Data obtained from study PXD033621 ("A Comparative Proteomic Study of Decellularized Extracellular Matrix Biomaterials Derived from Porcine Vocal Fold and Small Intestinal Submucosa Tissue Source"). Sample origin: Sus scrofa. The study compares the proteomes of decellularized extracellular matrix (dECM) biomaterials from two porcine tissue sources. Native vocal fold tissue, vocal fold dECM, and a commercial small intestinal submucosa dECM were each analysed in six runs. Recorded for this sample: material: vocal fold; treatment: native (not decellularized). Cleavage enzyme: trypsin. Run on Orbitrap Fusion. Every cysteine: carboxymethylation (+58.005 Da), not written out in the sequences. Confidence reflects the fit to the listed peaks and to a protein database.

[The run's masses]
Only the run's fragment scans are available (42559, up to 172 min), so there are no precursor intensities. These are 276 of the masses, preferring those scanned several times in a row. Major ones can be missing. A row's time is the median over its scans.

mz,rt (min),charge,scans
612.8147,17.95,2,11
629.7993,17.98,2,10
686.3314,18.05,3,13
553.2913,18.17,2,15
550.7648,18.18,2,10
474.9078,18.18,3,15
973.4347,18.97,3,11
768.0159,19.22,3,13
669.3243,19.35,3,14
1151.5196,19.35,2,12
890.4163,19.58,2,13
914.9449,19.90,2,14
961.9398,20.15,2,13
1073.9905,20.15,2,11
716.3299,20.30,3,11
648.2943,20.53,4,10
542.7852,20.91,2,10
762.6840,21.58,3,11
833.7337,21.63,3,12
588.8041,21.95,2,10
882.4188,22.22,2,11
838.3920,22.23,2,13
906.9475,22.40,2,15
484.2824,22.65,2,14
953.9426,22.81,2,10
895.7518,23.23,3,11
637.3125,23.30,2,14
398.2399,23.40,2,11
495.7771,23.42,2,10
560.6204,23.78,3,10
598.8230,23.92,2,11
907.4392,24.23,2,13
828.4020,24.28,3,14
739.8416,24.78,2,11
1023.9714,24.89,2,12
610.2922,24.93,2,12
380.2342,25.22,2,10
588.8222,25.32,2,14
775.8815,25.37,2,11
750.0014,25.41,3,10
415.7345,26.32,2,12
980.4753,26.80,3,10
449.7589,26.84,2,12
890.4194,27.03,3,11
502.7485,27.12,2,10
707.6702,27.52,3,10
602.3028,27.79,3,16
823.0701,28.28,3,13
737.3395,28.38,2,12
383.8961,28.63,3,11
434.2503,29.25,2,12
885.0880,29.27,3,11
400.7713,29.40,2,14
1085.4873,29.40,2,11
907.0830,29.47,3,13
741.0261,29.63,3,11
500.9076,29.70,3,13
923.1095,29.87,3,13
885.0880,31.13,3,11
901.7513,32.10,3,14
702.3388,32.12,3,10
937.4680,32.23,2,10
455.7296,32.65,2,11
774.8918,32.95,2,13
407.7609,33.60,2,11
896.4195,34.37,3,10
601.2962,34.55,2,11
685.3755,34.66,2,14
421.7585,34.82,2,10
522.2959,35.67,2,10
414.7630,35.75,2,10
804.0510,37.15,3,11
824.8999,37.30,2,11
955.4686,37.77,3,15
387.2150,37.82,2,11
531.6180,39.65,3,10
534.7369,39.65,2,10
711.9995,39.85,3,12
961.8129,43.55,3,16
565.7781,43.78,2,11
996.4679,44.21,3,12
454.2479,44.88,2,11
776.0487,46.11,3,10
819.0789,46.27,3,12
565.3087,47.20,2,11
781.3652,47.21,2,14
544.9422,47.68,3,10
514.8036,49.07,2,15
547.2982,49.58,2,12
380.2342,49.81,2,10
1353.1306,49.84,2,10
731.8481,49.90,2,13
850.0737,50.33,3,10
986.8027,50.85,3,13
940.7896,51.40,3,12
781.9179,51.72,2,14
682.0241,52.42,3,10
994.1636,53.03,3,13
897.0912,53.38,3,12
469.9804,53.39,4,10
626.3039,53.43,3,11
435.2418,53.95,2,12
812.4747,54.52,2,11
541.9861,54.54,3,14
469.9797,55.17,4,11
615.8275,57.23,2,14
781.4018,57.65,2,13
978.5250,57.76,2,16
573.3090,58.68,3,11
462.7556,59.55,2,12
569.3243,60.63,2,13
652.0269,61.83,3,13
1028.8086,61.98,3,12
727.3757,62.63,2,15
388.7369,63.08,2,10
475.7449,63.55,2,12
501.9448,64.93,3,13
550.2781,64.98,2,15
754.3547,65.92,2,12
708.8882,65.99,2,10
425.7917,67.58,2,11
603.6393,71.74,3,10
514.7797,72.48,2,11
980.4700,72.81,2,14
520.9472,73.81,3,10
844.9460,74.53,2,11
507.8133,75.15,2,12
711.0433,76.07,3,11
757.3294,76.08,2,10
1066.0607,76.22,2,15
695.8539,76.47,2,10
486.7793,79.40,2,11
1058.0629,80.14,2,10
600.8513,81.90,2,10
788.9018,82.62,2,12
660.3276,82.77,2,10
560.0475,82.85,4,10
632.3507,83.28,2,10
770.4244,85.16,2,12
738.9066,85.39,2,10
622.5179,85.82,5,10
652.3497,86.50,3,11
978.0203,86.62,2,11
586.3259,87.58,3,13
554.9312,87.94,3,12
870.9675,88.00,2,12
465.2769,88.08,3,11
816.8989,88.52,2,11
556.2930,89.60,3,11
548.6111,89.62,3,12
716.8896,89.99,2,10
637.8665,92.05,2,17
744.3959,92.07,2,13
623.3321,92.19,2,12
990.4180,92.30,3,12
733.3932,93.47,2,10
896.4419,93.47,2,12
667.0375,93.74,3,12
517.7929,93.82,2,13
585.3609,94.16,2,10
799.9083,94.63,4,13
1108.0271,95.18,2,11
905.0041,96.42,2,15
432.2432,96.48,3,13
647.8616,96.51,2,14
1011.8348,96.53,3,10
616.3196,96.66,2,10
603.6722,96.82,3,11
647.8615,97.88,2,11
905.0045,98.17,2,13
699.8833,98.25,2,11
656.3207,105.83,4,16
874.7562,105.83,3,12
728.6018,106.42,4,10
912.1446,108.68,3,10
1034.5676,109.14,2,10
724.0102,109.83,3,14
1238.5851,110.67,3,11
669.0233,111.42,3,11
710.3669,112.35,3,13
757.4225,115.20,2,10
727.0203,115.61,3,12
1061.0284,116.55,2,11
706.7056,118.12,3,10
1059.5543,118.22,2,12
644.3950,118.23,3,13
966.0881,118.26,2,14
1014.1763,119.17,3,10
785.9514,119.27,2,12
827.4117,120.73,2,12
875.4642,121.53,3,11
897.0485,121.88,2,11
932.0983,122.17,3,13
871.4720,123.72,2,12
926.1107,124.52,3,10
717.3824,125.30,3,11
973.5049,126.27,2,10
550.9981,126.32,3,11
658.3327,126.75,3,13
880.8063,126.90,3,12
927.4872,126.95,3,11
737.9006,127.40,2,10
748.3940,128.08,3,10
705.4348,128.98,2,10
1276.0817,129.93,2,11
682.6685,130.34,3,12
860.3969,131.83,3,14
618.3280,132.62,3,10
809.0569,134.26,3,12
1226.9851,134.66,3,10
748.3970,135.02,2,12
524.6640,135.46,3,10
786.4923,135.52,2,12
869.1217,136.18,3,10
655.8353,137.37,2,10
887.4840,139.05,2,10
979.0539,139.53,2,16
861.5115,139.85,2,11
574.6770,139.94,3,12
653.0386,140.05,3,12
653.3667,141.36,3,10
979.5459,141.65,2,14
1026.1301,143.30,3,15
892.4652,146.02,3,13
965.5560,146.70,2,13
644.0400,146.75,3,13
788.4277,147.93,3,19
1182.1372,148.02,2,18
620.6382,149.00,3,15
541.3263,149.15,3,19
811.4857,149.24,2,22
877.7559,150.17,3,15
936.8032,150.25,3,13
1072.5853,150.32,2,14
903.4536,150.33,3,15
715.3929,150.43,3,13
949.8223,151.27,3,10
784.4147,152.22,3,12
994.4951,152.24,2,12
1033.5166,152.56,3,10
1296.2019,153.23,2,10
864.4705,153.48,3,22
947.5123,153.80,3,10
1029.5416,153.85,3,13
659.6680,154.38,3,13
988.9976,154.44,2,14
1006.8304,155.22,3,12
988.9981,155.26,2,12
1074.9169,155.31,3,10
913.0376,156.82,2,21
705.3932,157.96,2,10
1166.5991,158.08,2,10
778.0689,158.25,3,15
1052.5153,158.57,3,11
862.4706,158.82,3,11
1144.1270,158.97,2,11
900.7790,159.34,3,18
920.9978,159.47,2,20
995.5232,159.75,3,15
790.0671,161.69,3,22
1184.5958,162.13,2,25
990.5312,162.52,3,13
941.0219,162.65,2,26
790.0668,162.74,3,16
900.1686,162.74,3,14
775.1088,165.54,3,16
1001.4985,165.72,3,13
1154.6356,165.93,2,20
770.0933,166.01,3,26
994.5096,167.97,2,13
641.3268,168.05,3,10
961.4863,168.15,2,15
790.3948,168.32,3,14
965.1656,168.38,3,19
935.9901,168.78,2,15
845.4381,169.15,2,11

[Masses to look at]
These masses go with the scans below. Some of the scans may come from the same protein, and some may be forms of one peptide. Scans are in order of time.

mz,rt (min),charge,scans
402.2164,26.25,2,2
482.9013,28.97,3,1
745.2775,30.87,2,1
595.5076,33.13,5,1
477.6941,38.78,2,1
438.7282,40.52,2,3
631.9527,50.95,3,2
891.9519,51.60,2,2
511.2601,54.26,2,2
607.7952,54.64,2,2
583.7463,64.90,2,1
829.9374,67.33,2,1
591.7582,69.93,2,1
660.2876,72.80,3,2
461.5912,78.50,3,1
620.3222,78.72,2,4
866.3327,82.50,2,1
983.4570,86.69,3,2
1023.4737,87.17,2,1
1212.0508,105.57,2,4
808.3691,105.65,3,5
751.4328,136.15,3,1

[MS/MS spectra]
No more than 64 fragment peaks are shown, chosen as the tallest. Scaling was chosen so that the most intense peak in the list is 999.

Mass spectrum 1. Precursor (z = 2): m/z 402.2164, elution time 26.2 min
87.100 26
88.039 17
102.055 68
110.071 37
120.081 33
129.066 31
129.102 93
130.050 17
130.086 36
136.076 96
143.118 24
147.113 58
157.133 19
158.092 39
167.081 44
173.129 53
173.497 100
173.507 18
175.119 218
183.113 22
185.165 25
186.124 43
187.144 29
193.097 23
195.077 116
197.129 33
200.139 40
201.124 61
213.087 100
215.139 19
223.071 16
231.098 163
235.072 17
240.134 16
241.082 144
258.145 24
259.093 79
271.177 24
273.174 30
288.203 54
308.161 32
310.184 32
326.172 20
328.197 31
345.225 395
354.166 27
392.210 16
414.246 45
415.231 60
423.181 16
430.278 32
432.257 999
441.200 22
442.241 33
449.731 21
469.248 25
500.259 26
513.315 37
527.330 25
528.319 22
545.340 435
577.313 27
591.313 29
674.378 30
Annotated peaks: 175.119 -> y1 +R, 288.203 -> y2 +L, 345.225 -> y3 +G, 432.257 -> y4 +S, 545.340 -> y5 +L, 273.174 -> y5^2+, 674.378 -> y6 +E, 259.093 -> b2 +EE, 158.092 -> y1-17, 271.177 -> y2-17, 328.197 -> y3-17, 414.246 -> y4-18, 415.231 -> y4-17, 527.330 -> y5-18, 528.319 -> y5-17, 241.082 -> b2-18, 354.166 -> b3-18, 441.200 -> b4-18, 102.055 -> a1, 231.098 -> a2, 173.129 -> int. LS-28, 183.113 -> int. LS-18, 201.124 -> int. LS, 240.134 -> int. LSG-18, 258.145 -> int. LSG
Ranked matches:
#1 EELSGLR [99%]
Protein: Ribosome-binding protein 1 (A0A8D0NW26)

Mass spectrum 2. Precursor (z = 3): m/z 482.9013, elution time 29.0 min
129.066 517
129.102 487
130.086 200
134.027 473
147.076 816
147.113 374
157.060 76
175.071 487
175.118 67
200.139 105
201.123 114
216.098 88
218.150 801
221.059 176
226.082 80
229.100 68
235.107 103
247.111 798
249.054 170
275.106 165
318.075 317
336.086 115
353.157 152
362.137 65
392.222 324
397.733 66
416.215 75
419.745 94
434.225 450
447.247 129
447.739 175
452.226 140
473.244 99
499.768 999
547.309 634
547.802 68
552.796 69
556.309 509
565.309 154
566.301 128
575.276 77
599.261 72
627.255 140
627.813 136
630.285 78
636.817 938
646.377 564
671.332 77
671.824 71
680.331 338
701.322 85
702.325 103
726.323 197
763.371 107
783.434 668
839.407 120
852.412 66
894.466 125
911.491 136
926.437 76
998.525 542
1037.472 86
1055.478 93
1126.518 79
Annotated peaks: 147.113 -> y1 +K, 218.150 -> y2 +A, 434.225 -> y4 +SE, 547.309 -> y5 +I, 646.377 -> y6 +V, 783.434 -> y7 +H, 392.222 -> y7^2+, 911.491 -> y8 +Q, 998.525 -> y9 +S, 499.768 -> y9^2+, 556.309 -> y10^2+ +I, 636.817 -> y11^2+ +C, 680.331 -> y12^2+ +S, 175.071 -> b2 +SS, 336.086 -> b3 +C, 129.102 -> y1-18, 130.086 -> y1-17, 200.139 -> y2-18, 201.123 -> y2-17, 416.215 -> y4-18, 894.466 -> y8-17, 447.247 -> y8-18^2+, 447.739 -> y8-17^2+, 627.813 -> y11-18^2+, 671.332 -> y12-18^2+, 671.824 -> y12-17^2+, 157.060 -> b2-18, 318.075 -> b3-18, 147.076 -> a2, 216.098 -> int. SQ, 221.059 -> int. SC-28, 247.111 -> int. CI-28, 249.054 -> int. SC, 275.106 -> int. CI, 353.157 -> int. SQH, 362.137 -> int. SCI, 452.226 -> int. SQHV
Ranked matches:
#1 SSCISQHVISEAK [99%]
Protein: Latent-transforming growth factor beta-binding protein 4 (A0A480KBI3)

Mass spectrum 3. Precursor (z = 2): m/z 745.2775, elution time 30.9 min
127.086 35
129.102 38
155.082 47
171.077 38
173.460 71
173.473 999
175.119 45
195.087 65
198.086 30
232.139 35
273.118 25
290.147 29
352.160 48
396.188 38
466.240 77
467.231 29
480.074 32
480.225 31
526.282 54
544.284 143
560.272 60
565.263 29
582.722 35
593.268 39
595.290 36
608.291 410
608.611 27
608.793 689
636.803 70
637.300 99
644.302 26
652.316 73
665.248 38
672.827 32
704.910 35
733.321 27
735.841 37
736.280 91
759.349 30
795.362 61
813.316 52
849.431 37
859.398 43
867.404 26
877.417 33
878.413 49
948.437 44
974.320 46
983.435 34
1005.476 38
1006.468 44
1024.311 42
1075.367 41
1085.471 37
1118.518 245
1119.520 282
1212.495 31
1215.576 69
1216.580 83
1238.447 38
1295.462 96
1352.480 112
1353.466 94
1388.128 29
Annotated peaks: 175.119 -> y1 +R, 466.240 -> y4 +SGF, 813.316 -> y7 +ACD, 1238.447 -> y10 +YTC, 1295.462 -> y11 +G, 1352.480 -> y12 +G, 195.087 -> b2 +HG, 1024.311 -> b9
Ranked matches:
#1 HGGYTCACDSGFR [90%]
Protein: Latent-transforming growth factor beta-binding protein 4 (A0A480KBI3)

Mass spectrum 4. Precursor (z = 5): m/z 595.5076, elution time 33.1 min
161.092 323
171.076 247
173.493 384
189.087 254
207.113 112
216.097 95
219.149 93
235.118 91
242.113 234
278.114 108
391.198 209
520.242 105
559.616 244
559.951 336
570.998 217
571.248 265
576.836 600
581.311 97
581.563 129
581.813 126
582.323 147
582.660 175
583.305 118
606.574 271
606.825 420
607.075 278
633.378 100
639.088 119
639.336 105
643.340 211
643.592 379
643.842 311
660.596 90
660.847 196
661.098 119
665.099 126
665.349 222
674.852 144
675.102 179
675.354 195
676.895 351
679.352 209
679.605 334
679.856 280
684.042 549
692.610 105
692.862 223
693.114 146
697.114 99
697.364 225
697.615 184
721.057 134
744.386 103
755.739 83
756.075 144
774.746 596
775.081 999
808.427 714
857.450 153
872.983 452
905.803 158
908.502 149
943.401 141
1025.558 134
Annotated peaks: 576.836 -> y11^2+, 633.378 -> y12^2+ +L, 676.895 -> y13^2+ +S, 872.983 -> y17^2+, 582.323 -> y17^3+, 908.502 -> y18^2+ +A, 1025.558 -> y20^2+ +PH, 684.042 -> y20^3+, 755.739 -> y22^3+ +SQ, 774.746 -> y23^3+ +G, 808.427 -> y24^3+ +T, 857.450 -> y25^3+ +F, 189.087 -> b2 +TS, 171.076 -> b2-18, 242.113 -> b3-18, 571.248 -> b12-17^2+, 161.092 -> a2, 216.097 -> int. SAG, 582.660 -> y17^3+ isotope, 756.075 -> y22^3+ isotope, 775.081 -> y23^3+ isotope
Ranked matches:
#1 TSAGSFTGSQPHAPASHSLPARPPPPAPPR [90%]
Protein: Latent-transforming growth factor beta-binding protein 4 (A0A480KBI3)

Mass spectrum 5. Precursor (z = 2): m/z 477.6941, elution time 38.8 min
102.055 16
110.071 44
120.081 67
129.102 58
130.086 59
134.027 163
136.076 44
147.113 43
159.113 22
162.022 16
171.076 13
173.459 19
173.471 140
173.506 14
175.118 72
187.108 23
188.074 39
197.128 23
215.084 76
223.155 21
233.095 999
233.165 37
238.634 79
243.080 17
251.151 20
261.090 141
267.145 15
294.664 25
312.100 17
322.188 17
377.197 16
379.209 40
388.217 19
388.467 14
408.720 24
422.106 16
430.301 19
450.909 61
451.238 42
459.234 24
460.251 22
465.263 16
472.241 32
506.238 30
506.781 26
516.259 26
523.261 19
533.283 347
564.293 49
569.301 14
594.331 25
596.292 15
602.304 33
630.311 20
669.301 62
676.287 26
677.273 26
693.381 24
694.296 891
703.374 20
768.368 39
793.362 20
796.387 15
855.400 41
Annotated peaks: 175.118 -> y1 +R, 322.188 -> y2 +F, 379.209 -> y3 +G, 238.634 -> y4^2+ +P, 533.283 -> y5 +G, 267.145 -> y5^2+, 694.296 -> y6 +C, 793.362 -> y7 +V, 261.090 -> b2 +CV, 422.106 -> b3 +C, 459.234 -> y4-17, 516.259 -> y5-17, 677.273 -> y6-17, 243.080 -> b2-18, 134.027 -> a1, 233.095 -> a2, 120.081 -> F immonium
Ranked matches:
#1 CVCGPGFR [99%]
Protein: Latent-transforming growth factor beta-binding protein 4 (A0A480KBI3)

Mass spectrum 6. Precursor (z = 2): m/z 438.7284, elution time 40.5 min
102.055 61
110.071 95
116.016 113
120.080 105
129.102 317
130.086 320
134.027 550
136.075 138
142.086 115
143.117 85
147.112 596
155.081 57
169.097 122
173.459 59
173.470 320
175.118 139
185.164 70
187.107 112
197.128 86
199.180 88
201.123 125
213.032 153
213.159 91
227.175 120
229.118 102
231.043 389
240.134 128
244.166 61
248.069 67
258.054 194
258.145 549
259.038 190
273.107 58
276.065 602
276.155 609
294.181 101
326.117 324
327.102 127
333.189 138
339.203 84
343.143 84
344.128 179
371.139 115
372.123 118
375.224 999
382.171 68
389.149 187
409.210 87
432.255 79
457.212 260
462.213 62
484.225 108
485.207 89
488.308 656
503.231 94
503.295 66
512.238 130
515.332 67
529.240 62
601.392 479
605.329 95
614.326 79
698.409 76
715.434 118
Annotated peaks: 147.112 -> y1 +K, 276.155 -> y2 +E, 375.224 -> y3 +V, 488.308 -> y4 +L, 601.392 -> y5 +L, 715.434 -> y6 +N, 276.065 -> b2 +CN, 389.149 -> b3 +L, 129.102 -> y1-18, 130.086 -> y1-17, 258.145 -> y2-18, 698.409 -> y6-17, 258.054 -> b2-18, 259.038 -> b2-17, 371.139 -> b3-18, 372.123 -> b3-17, 484.225 -> b4-18, 485.207 -> b4-17, 134.027 -> a1, 248.069 -> a2, 185.164 -> int. LV-28, 199.180 -> int. LL-28, 201.123 -> int. VE-28, 213.159 -> int. LV, 227.175 -> int. LL, 229.118 -> int. VE, 102.055 -> E immonium
Ranked matches:
#1 CNLLVEK [99%]
Protein: Alpha-2-HS-glycoprotein (AHSG, P29700)

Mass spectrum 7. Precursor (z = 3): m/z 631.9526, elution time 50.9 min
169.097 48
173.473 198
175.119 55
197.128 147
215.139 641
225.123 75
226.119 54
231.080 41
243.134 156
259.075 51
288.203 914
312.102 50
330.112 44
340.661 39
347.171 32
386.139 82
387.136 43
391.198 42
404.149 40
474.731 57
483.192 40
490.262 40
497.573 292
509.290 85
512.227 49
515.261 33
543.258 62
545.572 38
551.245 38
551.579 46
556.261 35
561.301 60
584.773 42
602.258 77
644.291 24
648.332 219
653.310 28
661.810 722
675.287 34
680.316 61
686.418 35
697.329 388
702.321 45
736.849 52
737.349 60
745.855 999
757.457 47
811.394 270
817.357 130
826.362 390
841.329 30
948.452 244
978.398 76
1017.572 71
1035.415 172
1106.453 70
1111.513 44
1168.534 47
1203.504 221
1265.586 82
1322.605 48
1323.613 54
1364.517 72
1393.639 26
Annotated peaks: 175.119 -> y1 +R, 288.203 -> y2 +L, 490.262 -> y4 +SD, 561.301 -> y5 +A, 648.332 -> y6 +S, 811.394 -> y7 +Y, 948.452 -> y8 +H, 474.731 -> y8^2+, 1111.513 -> y9 +Y, 556.261 -> y9^2+, 1168.534 -> y10 +G, 584.773 -> y10^2+, 1265.586 -> y11 +P, 1322.605 -> y12 +G, 661.810 -> y12^2+, 1393.639 -> y13 +A, 697.329 -> y13^2+, 745.855 -> y14^2+ +P, 497.573 -> y14^3+, 826.362 -> y15^2+ +C, 551.245 -> y15^3+, 243.134 -> b2 +EI, 404.149 -> b3 +C, 736.849 -> y14-18^2+, 817.357 -> y15-18^2+, 225.123 -> b2-18, 386.139 -> b3-18, 483.192 -> b4-18, 215.139 -> a2, 169.097 -> int. PA, 226.119 -> int. PAG, 231.080 -> int. CP-28, 259.075 -> int. CP, 330.112 -> int. CPA, 387.136 -> int. CPAG, 543.258 -> int. PAGPGY, 551.579 -> y15^3+ isotope, 737.349 -> y14-18^2+ isotope, 1323.613 -> y12 isotope
Ranked matches:
#1 EICPAGPGYHYSASDLR [99%]
Protein: Latent-transforming growth factor beta-binding protein 4 (A0A480KBI3)

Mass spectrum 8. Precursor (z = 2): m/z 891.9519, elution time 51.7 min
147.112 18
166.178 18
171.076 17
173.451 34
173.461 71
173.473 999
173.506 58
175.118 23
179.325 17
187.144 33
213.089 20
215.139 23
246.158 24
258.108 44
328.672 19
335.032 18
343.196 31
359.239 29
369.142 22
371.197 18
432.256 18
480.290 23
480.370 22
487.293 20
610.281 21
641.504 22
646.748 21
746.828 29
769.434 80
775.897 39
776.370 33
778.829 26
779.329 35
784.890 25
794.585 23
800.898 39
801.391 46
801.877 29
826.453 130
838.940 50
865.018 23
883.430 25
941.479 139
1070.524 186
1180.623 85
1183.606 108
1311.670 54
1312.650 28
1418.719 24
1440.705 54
Annotated peaks: 175.118 -> y1 +R, 246.158 -> y2 +A, 359.239 -> y3 +L, 487.293 -> y4 +Q, 769.434 -> y7 +PNA, 826.453 -> y8 +G, 941.479 -> y9 +N(+0.98), 1070.524 -> y10 +E, 1183.606 -> y11 +L, 1311.670 -> y12 +Q, 1440.705 -> y13 +E, 784.890 -> y14^2+ +Q, 215.139 -> b2 +TL, 343.196 -> b3 +Q, 776.370 -> y14-17^2+, 187.144 -> a2, 883.430 -> p-17^2+
Ranked matches:
#1 TLQEQLEN(+0.98)GPNAQLAR [99%]
Protein: Ribosome-binding protein 1 (A0A8D0NW26)

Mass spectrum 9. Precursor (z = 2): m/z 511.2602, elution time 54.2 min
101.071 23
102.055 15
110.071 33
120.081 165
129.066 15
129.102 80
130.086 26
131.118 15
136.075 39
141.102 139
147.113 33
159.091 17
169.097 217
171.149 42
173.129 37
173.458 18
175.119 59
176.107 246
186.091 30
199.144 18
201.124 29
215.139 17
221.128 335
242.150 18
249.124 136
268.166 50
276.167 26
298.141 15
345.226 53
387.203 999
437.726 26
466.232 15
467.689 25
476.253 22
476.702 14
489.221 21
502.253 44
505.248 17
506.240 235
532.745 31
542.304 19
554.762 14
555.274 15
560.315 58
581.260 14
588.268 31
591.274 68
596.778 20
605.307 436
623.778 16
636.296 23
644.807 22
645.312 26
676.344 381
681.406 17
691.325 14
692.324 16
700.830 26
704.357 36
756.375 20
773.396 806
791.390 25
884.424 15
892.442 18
Annotated peaks: 175.119 -> y1 +R, 345.226 -> y3 +GL, 506.240 -> y4 +C, 605.307 -> y5 +V, 676.344 -> y6 +A, 773.396 -> y7 +P, 387.203 -> y7^2+, 437.726 -> y8^2+ +T, 249.124 -> b2 +FT, 756.375 -> y7-17, 221.128 -> a2, 502.253 -> p-18^2+, 141.102 -> int. PA-28, 169.097 -> int. PA, 268.166 -> int. PAV, 120.081 -> F immonium
Ranked matches:
#1 FTPAVCGLR [99%]
Protein: Latent-transforming growth factor beta-binding protein 4 (A0A480KBI3)
Another precursor seems to contribute: VVDSLQTSLDAETR, 3+, precursor 511.93. Ions: 199.144 -> b2, 276.167 -> y2, 591.274 -> y5, 704.357 -> y6, 791.390 -> y7, 892.442 -> y8

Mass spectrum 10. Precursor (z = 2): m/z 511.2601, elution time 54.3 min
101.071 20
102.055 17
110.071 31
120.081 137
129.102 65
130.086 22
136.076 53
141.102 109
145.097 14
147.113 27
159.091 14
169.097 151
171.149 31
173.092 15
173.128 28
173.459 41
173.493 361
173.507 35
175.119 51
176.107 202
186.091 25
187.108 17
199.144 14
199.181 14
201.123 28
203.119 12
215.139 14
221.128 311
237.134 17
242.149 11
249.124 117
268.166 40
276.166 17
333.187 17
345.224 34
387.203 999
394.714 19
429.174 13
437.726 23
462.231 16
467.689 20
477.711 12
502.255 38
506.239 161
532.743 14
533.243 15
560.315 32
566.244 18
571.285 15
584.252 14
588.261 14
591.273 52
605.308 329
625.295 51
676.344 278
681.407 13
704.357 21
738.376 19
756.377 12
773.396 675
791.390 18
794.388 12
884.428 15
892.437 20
Same precursor as scan 9 and at about the same time. Recurring here: that scan's y1, y3, y4, y5, y6, y7, y7^2+ and y8^2+.
Annotated peaks: 175.119 -> y1 +R, 345.224 -> y3 +GL, 506.239 -> y4 +C, 605.308 -> y5 +V, 676.344 -> y6 +A, 773.396 -> y7 +P, 387.203 -> y7^2+, 437.726 -> y8^2+ +T, 249.124 -> b2 +FT, 756.377 -> y7-17, 221.128 -> a2, 502.255 -> p-18^2+, 141.102 -> int. PA-28, 169.097 -> int. PA, 268.166 -> int. PAV, 120.081 -> F immonium
Ranked matches:
#1 FTPAVCGLR [99%]
Protein: Latent-transforming growth factor beta-binding protein 4 (A0A480KBI3)
Another precursor seems to contribute: VVDSLQTSLDAETR, 3+, precursor 511.93. Ions: 199.144 -> b2, 276.166 -> y2, 591.273 -> y5, 704.357 -> y6, 791.390 -> y7, 892.437 -> y8

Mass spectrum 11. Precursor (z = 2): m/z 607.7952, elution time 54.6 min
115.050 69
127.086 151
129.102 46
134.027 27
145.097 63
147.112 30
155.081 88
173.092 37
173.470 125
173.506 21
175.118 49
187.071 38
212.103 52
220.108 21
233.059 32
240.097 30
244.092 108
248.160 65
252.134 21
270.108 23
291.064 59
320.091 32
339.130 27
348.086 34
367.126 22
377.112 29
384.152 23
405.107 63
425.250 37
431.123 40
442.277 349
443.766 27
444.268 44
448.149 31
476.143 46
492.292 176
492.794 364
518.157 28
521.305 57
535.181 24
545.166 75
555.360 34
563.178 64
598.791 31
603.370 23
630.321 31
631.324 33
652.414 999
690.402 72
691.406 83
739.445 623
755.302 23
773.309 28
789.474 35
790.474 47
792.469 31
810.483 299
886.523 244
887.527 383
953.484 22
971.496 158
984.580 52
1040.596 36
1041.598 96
Annotated peaks: 175.118 -> y1 +R, 442.277 -> y4 +PGL, 555.360 -> y5 +L, 652.414 -> y6 +P, 739.445 -> y7 +S, 810.483 -> y8 +A, 971.496 -> y9 +C, 115.050 -> b2 +GG, 244.092 -> b3 +E, 405.107 -> b4 +C, 476.143 -> b5 +A, 563.178 -> b6 +S, 773.309 -> b8 +PL, 425.250 -> y4-17, 792.469 -> y8-18, 953.484 -> y9-18, 545.166 -> b6-18, 755.302 -> b8-18, 377.112 -> a4, 448.149 -> a5, 535.181 -> a6, 598.791 -> p-18^2+, 127.086 -> int. PG-28, 155.081 -> int. PG, 187.071 -> int. GE, 233.059 -> int. CA, 291.064 -> int. EC, 320.091 -> int. CAS, 348.086 -> int. GEC
Ranked matches:
#1 GGECASPLPGLR [99%]
Protein: Latent-transforming growth factor beta-binding protein 4 (A0A480KBI3)

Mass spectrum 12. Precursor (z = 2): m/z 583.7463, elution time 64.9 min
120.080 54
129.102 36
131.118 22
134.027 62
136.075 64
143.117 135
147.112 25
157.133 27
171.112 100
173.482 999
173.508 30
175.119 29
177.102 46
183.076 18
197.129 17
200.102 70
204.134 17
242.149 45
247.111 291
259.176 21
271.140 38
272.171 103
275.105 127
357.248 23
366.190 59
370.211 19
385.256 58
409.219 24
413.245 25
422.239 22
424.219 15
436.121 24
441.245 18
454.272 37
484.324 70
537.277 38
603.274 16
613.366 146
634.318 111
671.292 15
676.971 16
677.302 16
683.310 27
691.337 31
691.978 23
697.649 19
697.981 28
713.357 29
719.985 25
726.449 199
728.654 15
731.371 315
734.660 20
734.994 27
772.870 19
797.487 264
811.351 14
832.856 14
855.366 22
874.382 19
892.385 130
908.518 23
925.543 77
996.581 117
Annotated peaks: 147.112 -> y1 +K, 204.134 -> y2 +G, 422.239 -> y4 +FA, 634.318 -> y6 +PD, 731.371 -> y7 +P, 366.190 -> y7^2+, 892.385 -> y8 +C, 275.105 -> b2 +CL, 436.121 -> b3 +C, 129.102 -> y1-18, 713.357 -> y7-18, 874.382 -> y8-18, 134.027 -> a1, 247.111 -> a2, 120.080 -> F immonium
Ranked matches:
#1 CLCPPDFAGK [99%]
Protein: Latent-transforming growth factor beta-binding protein 4 (A0A480KBI3)

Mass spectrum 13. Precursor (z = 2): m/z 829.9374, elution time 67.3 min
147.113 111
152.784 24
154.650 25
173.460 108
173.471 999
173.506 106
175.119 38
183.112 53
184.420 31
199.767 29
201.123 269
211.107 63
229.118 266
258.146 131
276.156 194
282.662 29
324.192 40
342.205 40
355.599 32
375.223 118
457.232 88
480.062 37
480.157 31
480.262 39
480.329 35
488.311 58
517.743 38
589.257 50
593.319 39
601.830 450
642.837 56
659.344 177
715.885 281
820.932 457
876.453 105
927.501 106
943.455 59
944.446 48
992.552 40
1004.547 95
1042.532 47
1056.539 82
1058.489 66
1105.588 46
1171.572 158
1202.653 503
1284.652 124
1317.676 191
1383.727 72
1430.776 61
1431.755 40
Against scan 6, the neutral mass is about 782.42 Da heavier. Shared peaks include scan 6's y1, y2, y3 and y4. Shifted by that mass: scan 6's b2 to 1058.489 (b9 here), b3 to 1171.572 (b10 here).
Annotated peaks: 147.113 -> y1 +K, 276.156 -> y2 +E, 375.223 -> y3 +V, 488.311 -> y4 +L, 876.453 -> y7 +CNL, 1004.547 -> y8 +K, 1105.588 -> y9 +T, 1202.653 -> y10 +P, 601.830 -> y10^2+, 1317.676 -> y11 +D, 659.344 -> y11^2+, 1430.776 -> y12 +I, 715.885 -> y12^2+, 229.118 -> b2 +EV, 342.205 -> b3 +I, 457.232 -> b4 +D, 944.446 -> b8, 1058.489 -> b9 +N, 1171.572 -> b10 +L, 1284.652 -> b11 +L, 642.837 -> b11^2+, 1383.727 -> b12 +V, 258.146 -> y2-18, 593.319 -> y10-17^2+, 211.107 -> b2-18, 324.192 -> b3-18, 201.123 -> a2, 820.932 -> p-18^2+
Ranked matches:
#1 EVIDPTKCNLLVEK [99%]
Protein: a variant or close relative of Alpha-2-HS-glycoprotein (AHSG, P29700)

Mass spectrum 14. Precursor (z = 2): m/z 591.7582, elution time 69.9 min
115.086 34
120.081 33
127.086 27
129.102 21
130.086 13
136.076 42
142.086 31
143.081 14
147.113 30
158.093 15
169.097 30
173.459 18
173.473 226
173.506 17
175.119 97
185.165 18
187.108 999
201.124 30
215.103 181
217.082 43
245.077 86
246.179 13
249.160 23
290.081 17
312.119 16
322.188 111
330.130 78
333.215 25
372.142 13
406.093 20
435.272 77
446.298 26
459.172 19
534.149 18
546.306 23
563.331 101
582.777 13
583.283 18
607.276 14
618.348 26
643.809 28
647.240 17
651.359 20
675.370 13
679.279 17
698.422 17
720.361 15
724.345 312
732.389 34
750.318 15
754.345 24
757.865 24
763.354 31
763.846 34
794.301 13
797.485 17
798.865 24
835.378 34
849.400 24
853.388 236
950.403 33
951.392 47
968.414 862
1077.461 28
Annotated peaks: 175.119 -> y1 +R, 322.188 -> y2 +F, 435.272 -> y3 +L, 563.331 -> y4 +Q, 724.345 -> y5 +C, 853.388 -> y6 +E, 968.414 -> y7 +D, 215.103 -> b2 +DV, 330.130 -> b3 +D, 459.172 -> b4 +E, 158.093 -> y1-17, 546.306 -> y4-17, 835.378 -> y6-18, 950.403 -> y7-18, 951.392 -> y7-17, 312.119 -> b3-18, 187.108 -> a2, 217.082 -> int. DE-28, 245.077 -> int. DE, 290.081 -> int. CQ, 406.093 -> int. DEC, 534.149 -> int. DECQ, 120.081 -> F immonium
Ranked matches:
#1 DVDECQLFR [99%]
Protein: Latent-transforming growth factor beta-binding protein 4 (A0A480KBI3)

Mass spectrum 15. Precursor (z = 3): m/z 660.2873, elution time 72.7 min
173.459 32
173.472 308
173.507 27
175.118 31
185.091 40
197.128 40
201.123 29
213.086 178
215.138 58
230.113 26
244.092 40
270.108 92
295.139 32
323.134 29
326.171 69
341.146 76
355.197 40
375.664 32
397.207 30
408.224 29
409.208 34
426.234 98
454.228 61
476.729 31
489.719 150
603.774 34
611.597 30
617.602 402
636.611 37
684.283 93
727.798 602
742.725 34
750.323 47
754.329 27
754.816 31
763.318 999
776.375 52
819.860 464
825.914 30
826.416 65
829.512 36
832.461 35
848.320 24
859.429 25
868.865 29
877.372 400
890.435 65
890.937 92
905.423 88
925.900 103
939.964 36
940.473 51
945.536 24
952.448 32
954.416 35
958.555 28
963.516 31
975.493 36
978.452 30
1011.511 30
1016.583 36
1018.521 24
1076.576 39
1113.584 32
Annotated peaks: 175.118 -> y1 +R, 750.323 -> y5, 375.664 -> y5^2+, 489.719 -> y7^2+ +ID, 603.774 -> y9^2+ +LD, 684.283 -> y10^2+ +C, 727.798 -> y11^2+ +S, 763.318 -> y12^2+ +A, 819.860 -> y13^2+ +L, 877.372 -> y14^2+ +D, 925.900 -> y15^2+ +P, 617.602 -> y15^3+, 954.416 -> y16^2+ +G, 636.611 -> y16^3+, 341.146 -> b4, 454.228 -> b5 +L, 848.320 -> y6-17, 868.865 -> y14-17^2+, 323.134 -> b4-18, 426.234 -> a5, 185.091 -> int. PD-28, 213.086 -> int. PD, 270.108 -> int. GPD, 326.171 -> int. PDL, 397.207 -> int. PDLA
Ranked matches:
#1 AGPDLASCLDIDECRER [99%]
Protein: Latent-transforming growth factor beta-binding protein 4 (A0A480KBI3)

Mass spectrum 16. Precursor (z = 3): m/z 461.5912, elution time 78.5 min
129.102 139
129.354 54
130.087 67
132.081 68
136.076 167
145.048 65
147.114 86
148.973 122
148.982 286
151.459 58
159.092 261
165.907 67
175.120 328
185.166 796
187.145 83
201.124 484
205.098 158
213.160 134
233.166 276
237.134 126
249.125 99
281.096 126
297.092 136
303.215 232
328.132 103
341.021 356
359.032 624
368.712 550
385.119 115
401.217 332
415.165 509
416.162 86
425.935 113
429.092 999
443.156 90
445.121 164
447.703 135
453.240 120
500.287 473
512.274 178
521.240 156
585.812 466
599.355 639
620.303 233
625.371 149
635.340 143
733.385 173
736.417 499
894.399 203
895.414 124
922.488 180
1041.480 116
Annotated peaks: 175.120 -> y1 +R, 401.217 -> y3 +PE, 500.287 -> y4 +V, 599.355 -> y5 +V, 736.417 -> y6 +H, 368.712 -> y6^2+, 922.488 -> y7 +W, 512.274 -> y8^2+ +T, 585.812 -> y9^2+ +F, 635.340 -> y10^2+ +V, 213.160 -> b2 +LV, 453.240 -> y7-17^2+, 185.166 -> a2, 237.134 -> int. HV, 249.125 -> int. FT, 159.092 -> W immonium
Ranked matches:
#1 LVFTWHVVPER [99%]
Protein: Polypeptide N-acetylgalactosaminyltransferase (A0A480TLY7)

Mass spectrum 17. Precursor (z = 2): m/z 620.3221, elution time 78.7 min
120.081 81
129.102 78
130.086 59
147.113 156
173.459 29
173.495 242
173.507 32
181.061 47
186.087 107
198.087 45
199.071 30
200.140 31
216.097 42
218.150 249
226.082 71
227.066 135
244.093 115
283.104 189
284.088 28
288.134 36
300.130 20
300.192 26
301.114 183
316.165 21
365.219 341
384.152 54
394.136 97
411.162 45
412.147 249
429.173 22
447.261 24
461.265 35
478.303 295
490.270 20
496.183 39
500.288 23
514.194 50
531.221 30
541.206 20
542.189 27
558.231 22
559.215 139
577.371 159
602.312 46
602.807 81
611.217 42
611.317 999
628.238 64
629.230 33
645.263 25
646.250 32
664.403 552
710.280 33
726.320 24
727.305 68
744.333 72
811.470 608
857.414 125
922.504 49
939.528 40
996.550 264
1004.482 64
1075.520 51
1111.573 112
Annotated peaks: 147.113 -> y1 +K, 218.150 -> y2 +A, 365.219 -> y3 +F, 478.303 -> y4 +L, 577.371 -> y5 +V, 664.403 -> y6 +S, 811.470 -> y7 +F, 939.528 -> y8 +Q, 996.550 -> y9 +G, 1111.573 -> y10 +D, 244.093 -> b2 +QD, 301.114 -> b3 +G, 429.173 -> b4 +Q, 129.102 -> y1-18, 130.086 -> y1-17, 200.140 -> y2-18, 922.504 -> y8-17, 461.265 -> y8-18^2+, 490.270 -> y9-17^2+, 226.082 -> b2-18, 227.066 -> b2-17, 283.104 -> b3-18, 284.088 -> b3-17, 411.162 -> b4-18, 412.147 -> b4-17, 558.231 -> b5-18, 559.215 -> b5-17, 645.263 -> b6-18, 646.250 -> b6-17, 744.333 -> b7-18, 857.414 -> b8-18, 1004.482 -> b9-18, 1075.520 -> b10-18, 216.097 -> a2, 611.317 -> p-18^2+, 186.087 -> int. GQ, 300.192 -> int. SVL, 447.261 -> int. FSVL, 120.081 -> F immonium
Ranked matches:
#1 QDGQFSVLFAK [99%]
Protein: Alpha-2-HS-glycoprotein (AHSG, P29700)

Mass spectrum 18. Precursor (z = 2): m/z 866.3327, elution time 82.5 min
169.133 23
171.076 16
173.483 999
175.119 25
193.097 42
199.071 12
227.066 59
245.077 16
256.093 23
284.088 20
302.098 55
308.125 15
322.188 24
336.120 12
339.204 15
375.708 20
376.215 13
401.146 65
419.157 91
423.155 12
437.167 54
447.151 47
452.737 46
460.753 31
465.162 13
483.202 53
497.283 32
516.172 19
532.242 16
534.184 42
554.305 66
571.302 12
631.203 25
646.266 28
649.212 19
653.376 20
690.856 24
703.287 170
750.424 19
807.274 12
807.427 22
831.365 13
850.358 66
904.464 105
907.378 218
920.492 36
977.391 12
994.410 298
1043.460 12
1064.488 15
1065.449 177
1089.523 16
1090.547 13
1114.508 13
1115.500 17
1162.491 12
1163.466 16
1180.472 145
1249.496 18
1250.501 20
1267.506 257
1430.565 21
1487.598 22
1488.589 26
Annotated peaks: 175.119 -> y1 +R, 322.188 -> y2 +F, 483.202 -> y3 +C, 646.266 -> y4 +Y, 703.287 -> y5 +G, 850.358 -> y6 +F, 907.378 -> y7 +G, 994.410 -> y8 +S, 1065.449 -> y9 +A, 1180.472 -> y10 +D, 1267.506 -> y11 +S, 1430.565 -> y12 +Y, 1487.598 -> y13 +G, 245.077 -> b2 +ED, 302.098 -> b3 +G, 465.162 -> b4 +Y, 977.391 -> y8-17, 1249.496 -> y11-18, 227.066 -> b2-18, 284.088 -> b3-18, 447.151 -> b4-18, 534.184 -> b5-18, 649.212 -> b6-18, 807.274 -> b8-18, 437.167 -> a4, 308.125 -> int. GYS, 336.120 -> int. DGY, 423.155 -> int. DGYS, 1250.501 -> y11-18 isotope, 1488.589 -> y13 isotope
Ranked matches:
#1 EDGYSDASGFGYCFR [99%]
Protein: Latent-transforming growth factor beta-binding protein 4 (A0A480KBI3)

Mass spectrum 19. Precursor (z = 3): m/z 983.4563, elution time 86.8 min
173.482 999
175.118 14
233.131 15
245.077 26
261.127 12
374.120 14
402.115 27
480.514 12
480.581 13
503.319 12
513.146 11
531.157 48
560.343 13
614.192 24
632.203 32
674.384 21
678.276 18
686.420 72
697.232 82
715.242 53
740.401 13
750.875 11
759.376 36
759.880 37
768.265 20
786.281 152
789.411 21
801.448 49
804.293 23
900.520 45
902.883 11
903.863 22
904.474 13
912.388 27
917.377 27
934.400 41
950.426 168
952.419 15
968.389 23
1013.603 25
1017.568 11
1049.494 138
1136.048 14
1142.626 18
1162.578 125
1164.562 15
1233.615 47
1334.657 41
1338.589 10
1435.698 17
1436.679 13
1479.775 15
Annotated peaks: 175.118 -> y1 +R, 686.420 -> y6, 801.448 -> y7 +D, 900.520 -> y8 +V, 1013.603 -> y9 +L, 1142.626 -> y10 +E, 1136.048 -> y19^2+, 261.127 -> b2 +M(+15.99)L, 678.276 -> b7, 903.863 -> b16^2+, 968.389 -> b17^2+ +E, 950.426 -> y16-17^2+, 233.131 -> a2
Ranked matches:
#1 M(+15.99)LTGSGDPKEEEEEEEELVDPLTTVR [90%]
Protein: Ubiquinol-cytochrome c reductase hinge protein (UQCRH, A0A4X1WAN4)

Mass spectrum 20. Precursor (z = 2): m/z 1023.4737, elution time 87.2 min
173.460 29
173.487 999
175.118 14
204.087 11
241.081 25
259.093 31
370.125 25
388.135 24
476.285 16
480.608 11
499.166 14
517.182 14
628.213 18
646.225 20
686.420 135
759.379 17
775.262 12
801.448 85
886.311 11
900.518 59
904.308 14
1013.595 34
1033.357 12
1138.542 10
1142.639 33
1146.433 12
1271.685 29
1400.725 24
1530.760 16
Compared with scan 19, this peptide measures about 902.41 Da lighter. The peaks in common include that scan's y1, y6, y7, y8, y9 and y10.
Annotated peaks: 175.118 -> y1 +R, 476.285 -> y4 +TTV, 686.420 -> y6 +PL, 801.448 -> y7 +D, 900.518 -> y8 +V, 1013.595 -> y9 +L, 1142.639 -> y10 +E, 1271.685 -> y11 +E, 1400.725 -> y12 +E, 259.093 -> b2 +EE, 388.135 -> b3 +E, 517.182 -> b4 +E, 646.225 -> b5 +E, 775.262 -> b6 +E, 904.308 -> b7 +E, 1033.357 -> b8 +E, 1146.433 -> b9 +L, 241.081 -> b2-18, 370.125 -> b3-18, 499.166 -> b4-18, 628.213 -> b5-18
Ranked matches:
#1 EEEEEEEELVDPLTTVR [99%]
Protein: Ubiquinol-cytochrome c reductase hinge protein (UQCRH, A0A4X1WAN4)

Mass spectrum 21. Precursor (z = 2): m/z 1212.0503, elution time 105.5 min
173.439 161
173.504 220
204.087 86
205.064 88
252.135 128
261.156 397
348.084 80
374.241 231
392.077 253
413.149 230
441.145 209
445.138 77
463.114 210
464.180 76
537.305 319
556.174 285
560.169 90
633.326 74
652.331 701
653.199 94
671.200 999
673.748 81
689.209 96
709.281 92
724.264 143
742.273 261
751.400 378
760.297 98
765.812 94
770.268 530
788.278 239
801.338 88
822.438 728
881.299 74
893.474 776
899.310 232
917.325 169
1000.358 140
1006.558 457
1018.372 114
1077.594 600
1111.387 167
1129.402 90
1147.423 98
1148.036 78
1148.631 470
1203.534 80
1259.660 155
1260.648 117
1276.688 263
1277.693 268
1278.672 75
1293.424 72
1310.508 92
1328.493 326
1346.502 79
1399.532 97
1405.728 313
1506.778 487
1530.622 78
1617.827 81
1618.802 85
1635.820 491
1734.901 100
Annotated peaks: 261.156 -> y2 +NK, 374.241 -> y3 +I, 537.305 -> y4 +Y, 652.331 -> y5 +D, 751.400 -> y6 +V, 822.438 -> y7 +A, 893.474 -> y8 +A, 1006.558 -> y9 +L, 1077.594 -> y10 +A, 1148.631 -> y11 +A, 1276.688 -> y12 +Q, 1405.728 -> y13 +E, 1506.778 -> y14 +T, 1635.820 -> y15 +E, 1734.901 -> y16 +V, 689.209 -> b6, 788.278 -> b7 +V, 917.325 -> b8 +E, 1018.372 -> b9 +T, 1147.423 -> b10 +E, 1346.502 -> b12 +QA, 1530.622 -> b14 +AL, 1259.660 -> y12-17, 1617.827 -> y15-18, 1618.802 -> y15-17, 441.145 -> b4-18, 556.174 -> b5-18, 671.200 -> b6-18, 770.268 -> b7-18, 899.310 -> b8-18, 1000.358 -> b9-18, 1129.402 -> b10-18, 1328.493 -> b12-18, 1399.532 -> b13-18, 1203.534 -> p-17^2+, 348.084 -> int. ACD, 392.077 -> int. CDD, 445.138 -> int. PACD, 463.114 -> int. ACDD, 560.169 -> int. PACDD, 1277.693 -> y12 isotope
Ranked matches:
#1 EPACDDVETEQAALAAVDYINK [99%]
Protein: Alpha-2-HS-glycoprotein (AHSG, P29700)

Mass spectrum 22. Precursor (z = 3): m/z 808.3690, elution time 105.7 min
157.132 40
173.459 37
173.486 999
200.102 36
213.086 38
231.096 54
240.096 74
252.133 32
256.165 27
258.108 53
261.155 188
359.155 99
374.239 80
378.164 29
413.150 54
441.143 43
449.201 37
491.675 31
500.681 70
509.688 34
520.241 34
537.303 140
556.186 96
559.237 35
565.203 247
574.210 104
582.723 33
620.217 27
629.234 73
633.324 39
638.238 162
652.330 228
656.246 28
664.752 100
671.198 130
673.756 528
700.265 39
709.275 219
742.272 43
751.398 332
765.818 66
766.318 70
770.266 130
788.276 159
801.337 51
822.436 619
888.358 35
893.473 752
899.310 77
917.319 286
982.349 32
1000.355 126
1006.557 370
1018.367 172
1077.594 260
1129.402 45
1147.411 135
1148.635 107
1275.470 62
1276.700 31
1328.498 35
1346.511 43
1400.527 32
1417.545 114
Same neutral mass as scan 21, in a different charge state and at about the same time. The peaks in common include that scan's y5, y6, y7, y8, y9, y10, y11 and y12.
Annotated peaks: 261.155 -> y2 +NK, 374.239 -> y3 +I, 537.303 -> y4 +Y, 652.330 -> y5 +D, 751.398 -> y6 +V, 822.436 -> y7 +A, 893.473 -> y8 +A, 1006.557 -> y9 +L, 1077.594 -> y10 +A, 1148.635 -> y11 +A, 1276.700 -> y12 +Q, 788.276 -> b7, 917.319 -> b8 +E, 1018.367 -> b9 +T, 1147.411 -> b10 +E, 1275.470 -> b11 +Q, 1346.511 -> b12 +A, 1417.545 -> b13 +A, 441.143 -> b4-18, 671.198 -> b6-18, 770.266 -> b7-18, 899.310 -> b8-18, 1000.355 -> b9-18, 1129.402 -> b10-18, 1328.498 -> b12-18, 1400.527 -> b13-17, 200.102 -> int. QA, 213.086 -> int. ET-18, 231.096 -> int. ET, 240.096 -> int. EQ-18, 256.165 -> int. AAL, 258.108 -> int. EQ, 359.155 -> int. TEQ, 378.164 -> int. VDY, 449.201 -> int. AVDY
Ranked matches:
#1 EPACDDVETEQAALAAVDYINK [80%]
#2 PEACDDVETEQAALAAVDYINK [15%]
The peaks leave doubt about the order of one residue pair.
Protein: Alpha-2-HS-glycoprotein (AHSG, P29700), if the peptide is right

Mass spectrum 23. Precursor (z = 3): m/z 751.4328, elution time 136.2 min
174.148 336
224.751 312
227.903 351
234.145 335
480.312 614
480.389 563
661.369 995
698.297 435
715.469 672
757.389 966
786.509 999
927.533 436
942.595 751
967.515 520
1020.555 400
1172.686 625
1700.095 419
Annotated peaks: 234.145 -> y2 +SK, 715.469 -> y7, 786.509 -> y8 +A, 942.595 -> y10 +GV, 1172.686 -> y12 +TE, 757.389 -> b8, 967.515 -> b10 +PI
Ranked matches:
#1 AAAQSTQVPIITEGVAAALLLSK [90%]
Protein: Stalled ribosome sensor GCN1 (GCN1, A0A287B2G4)

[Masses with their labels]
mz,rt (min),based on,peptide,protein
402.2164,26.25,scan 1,EELSGLR,Ribosome-binding protein 1 (A0A8D0NW26)
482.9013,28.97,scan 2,SSCISQHVISEAK,Latent-transforming growth factor beta-binding protein 4 (A0A480KBI3)
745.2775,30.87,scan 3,HGGYTCACDSGFR,Latent-transforming growth factor beta-binding protein 4 (A0A480KBI3)
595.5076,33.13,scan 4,TSAGSFTGSQPHAPASHSLPARPPPPAPPR,Latent-transforming growth factor beta-binding protein 4 (A0A480KBI3)
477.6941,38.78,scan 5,CVCGPGFR,Latent-transforming growth factor beta-binding protein 4 (A0A480KBI3)
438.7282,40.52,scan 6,CNLLVEK,AHSG
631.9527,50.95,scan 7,EICPAGPGYHYSASDLR,Latent-transforming growth factor beta-binding protein 4 (A0A480KBI3)
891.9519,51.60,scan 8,TLQEQLEN(+0.98)GPNAQLAR,Ribosome-binding protein 1 (A0A8D0NW26)
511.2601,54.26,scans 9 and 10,FTPAVCGLR,Latent-transforming growth factor beta-binding protein 4 (A0A480KBI3)
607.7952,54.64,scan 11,GGECASPLPGLR,Latent-transforming growth factor beta-binding protein 4 (A0A480KBI3)
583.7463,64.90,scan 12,CLCPPDFAGK,Latent-transforming growth factor beta-binding protein 4 (A0A480KBI3)
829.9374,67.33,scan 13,EVIDPTKCNLLVEK,a variant or close relative of AHSG
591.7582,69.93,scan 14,DVDECQLFR,Latent-transforming growth factor beta-binding protein 4 (A0A480KBI3)
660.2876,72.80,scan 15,AGPDLASCLDIDECRER,Latent-transforming growth factor beta-binding protein 4 (A0A480KBI3)
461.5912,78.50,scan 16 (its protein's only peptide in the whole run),LVFTWHVVPER,Polypeptide N-acetylgalactosaminyltransferase (A0A480TLY7) (rests on one peptide)
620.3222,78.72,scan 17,QDGQFSVLFAK,AHSG
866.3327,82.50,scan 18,EDGYSDASGFGYCFR,Latent-transforming growth factor beta-binding protein 4 (A0A480KBI3)
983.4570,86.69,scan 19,M(+15.99)LTGSGDPKEEEEEEEELVDPLTTVR,UQCRH
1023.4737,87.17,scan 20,EEEEEEEELVDPLTTVR,UQCRH
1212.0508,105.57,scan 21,EPACDDVETEQAALAAVDYINK,AHSG
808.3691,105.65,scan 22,EPACDDVETEQAALAAVDYINK (uncertain),"AHSG, if the peptide is right"
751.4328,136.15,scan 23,AAAQSTQVPIITEGVAAALLLSK,GCN1

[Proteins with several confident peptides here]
- Scans 1 and 8: 2 peptides of Ribosome-binding protein 1 (A0A8D0NW26). These scans cover residues 914-929 and 1066-1072 of its 1566 residues.
- Scans 2, 3, 4, 5, 7, 9, 10, 11, 12, 14, 15 and 18: 11 peptides of Latent-transforming growth factor beta-binding protein 4 (A0A480KBI3). These scans cover residues 24-32, 90-99, 198-212, 216-227, 315-327, 378-394, 494-506, 541-548, 880-896, 1065-1094 and 1181-1189 of its 1574 residues.
- Scans 6, 13, 17 and 21: 4 peptides of Alpha-2-HS-glycoprotein (AHSG, P29700) or of its close relatives. Scan 22 may belong here too.
- Scans 19 and 20: 2 peptides of Ubiquinol-cytochrome c reductase hinge protein (UQCRH, A0A4X1WAN4). These scans cover residues 9-34 of its 95 residues.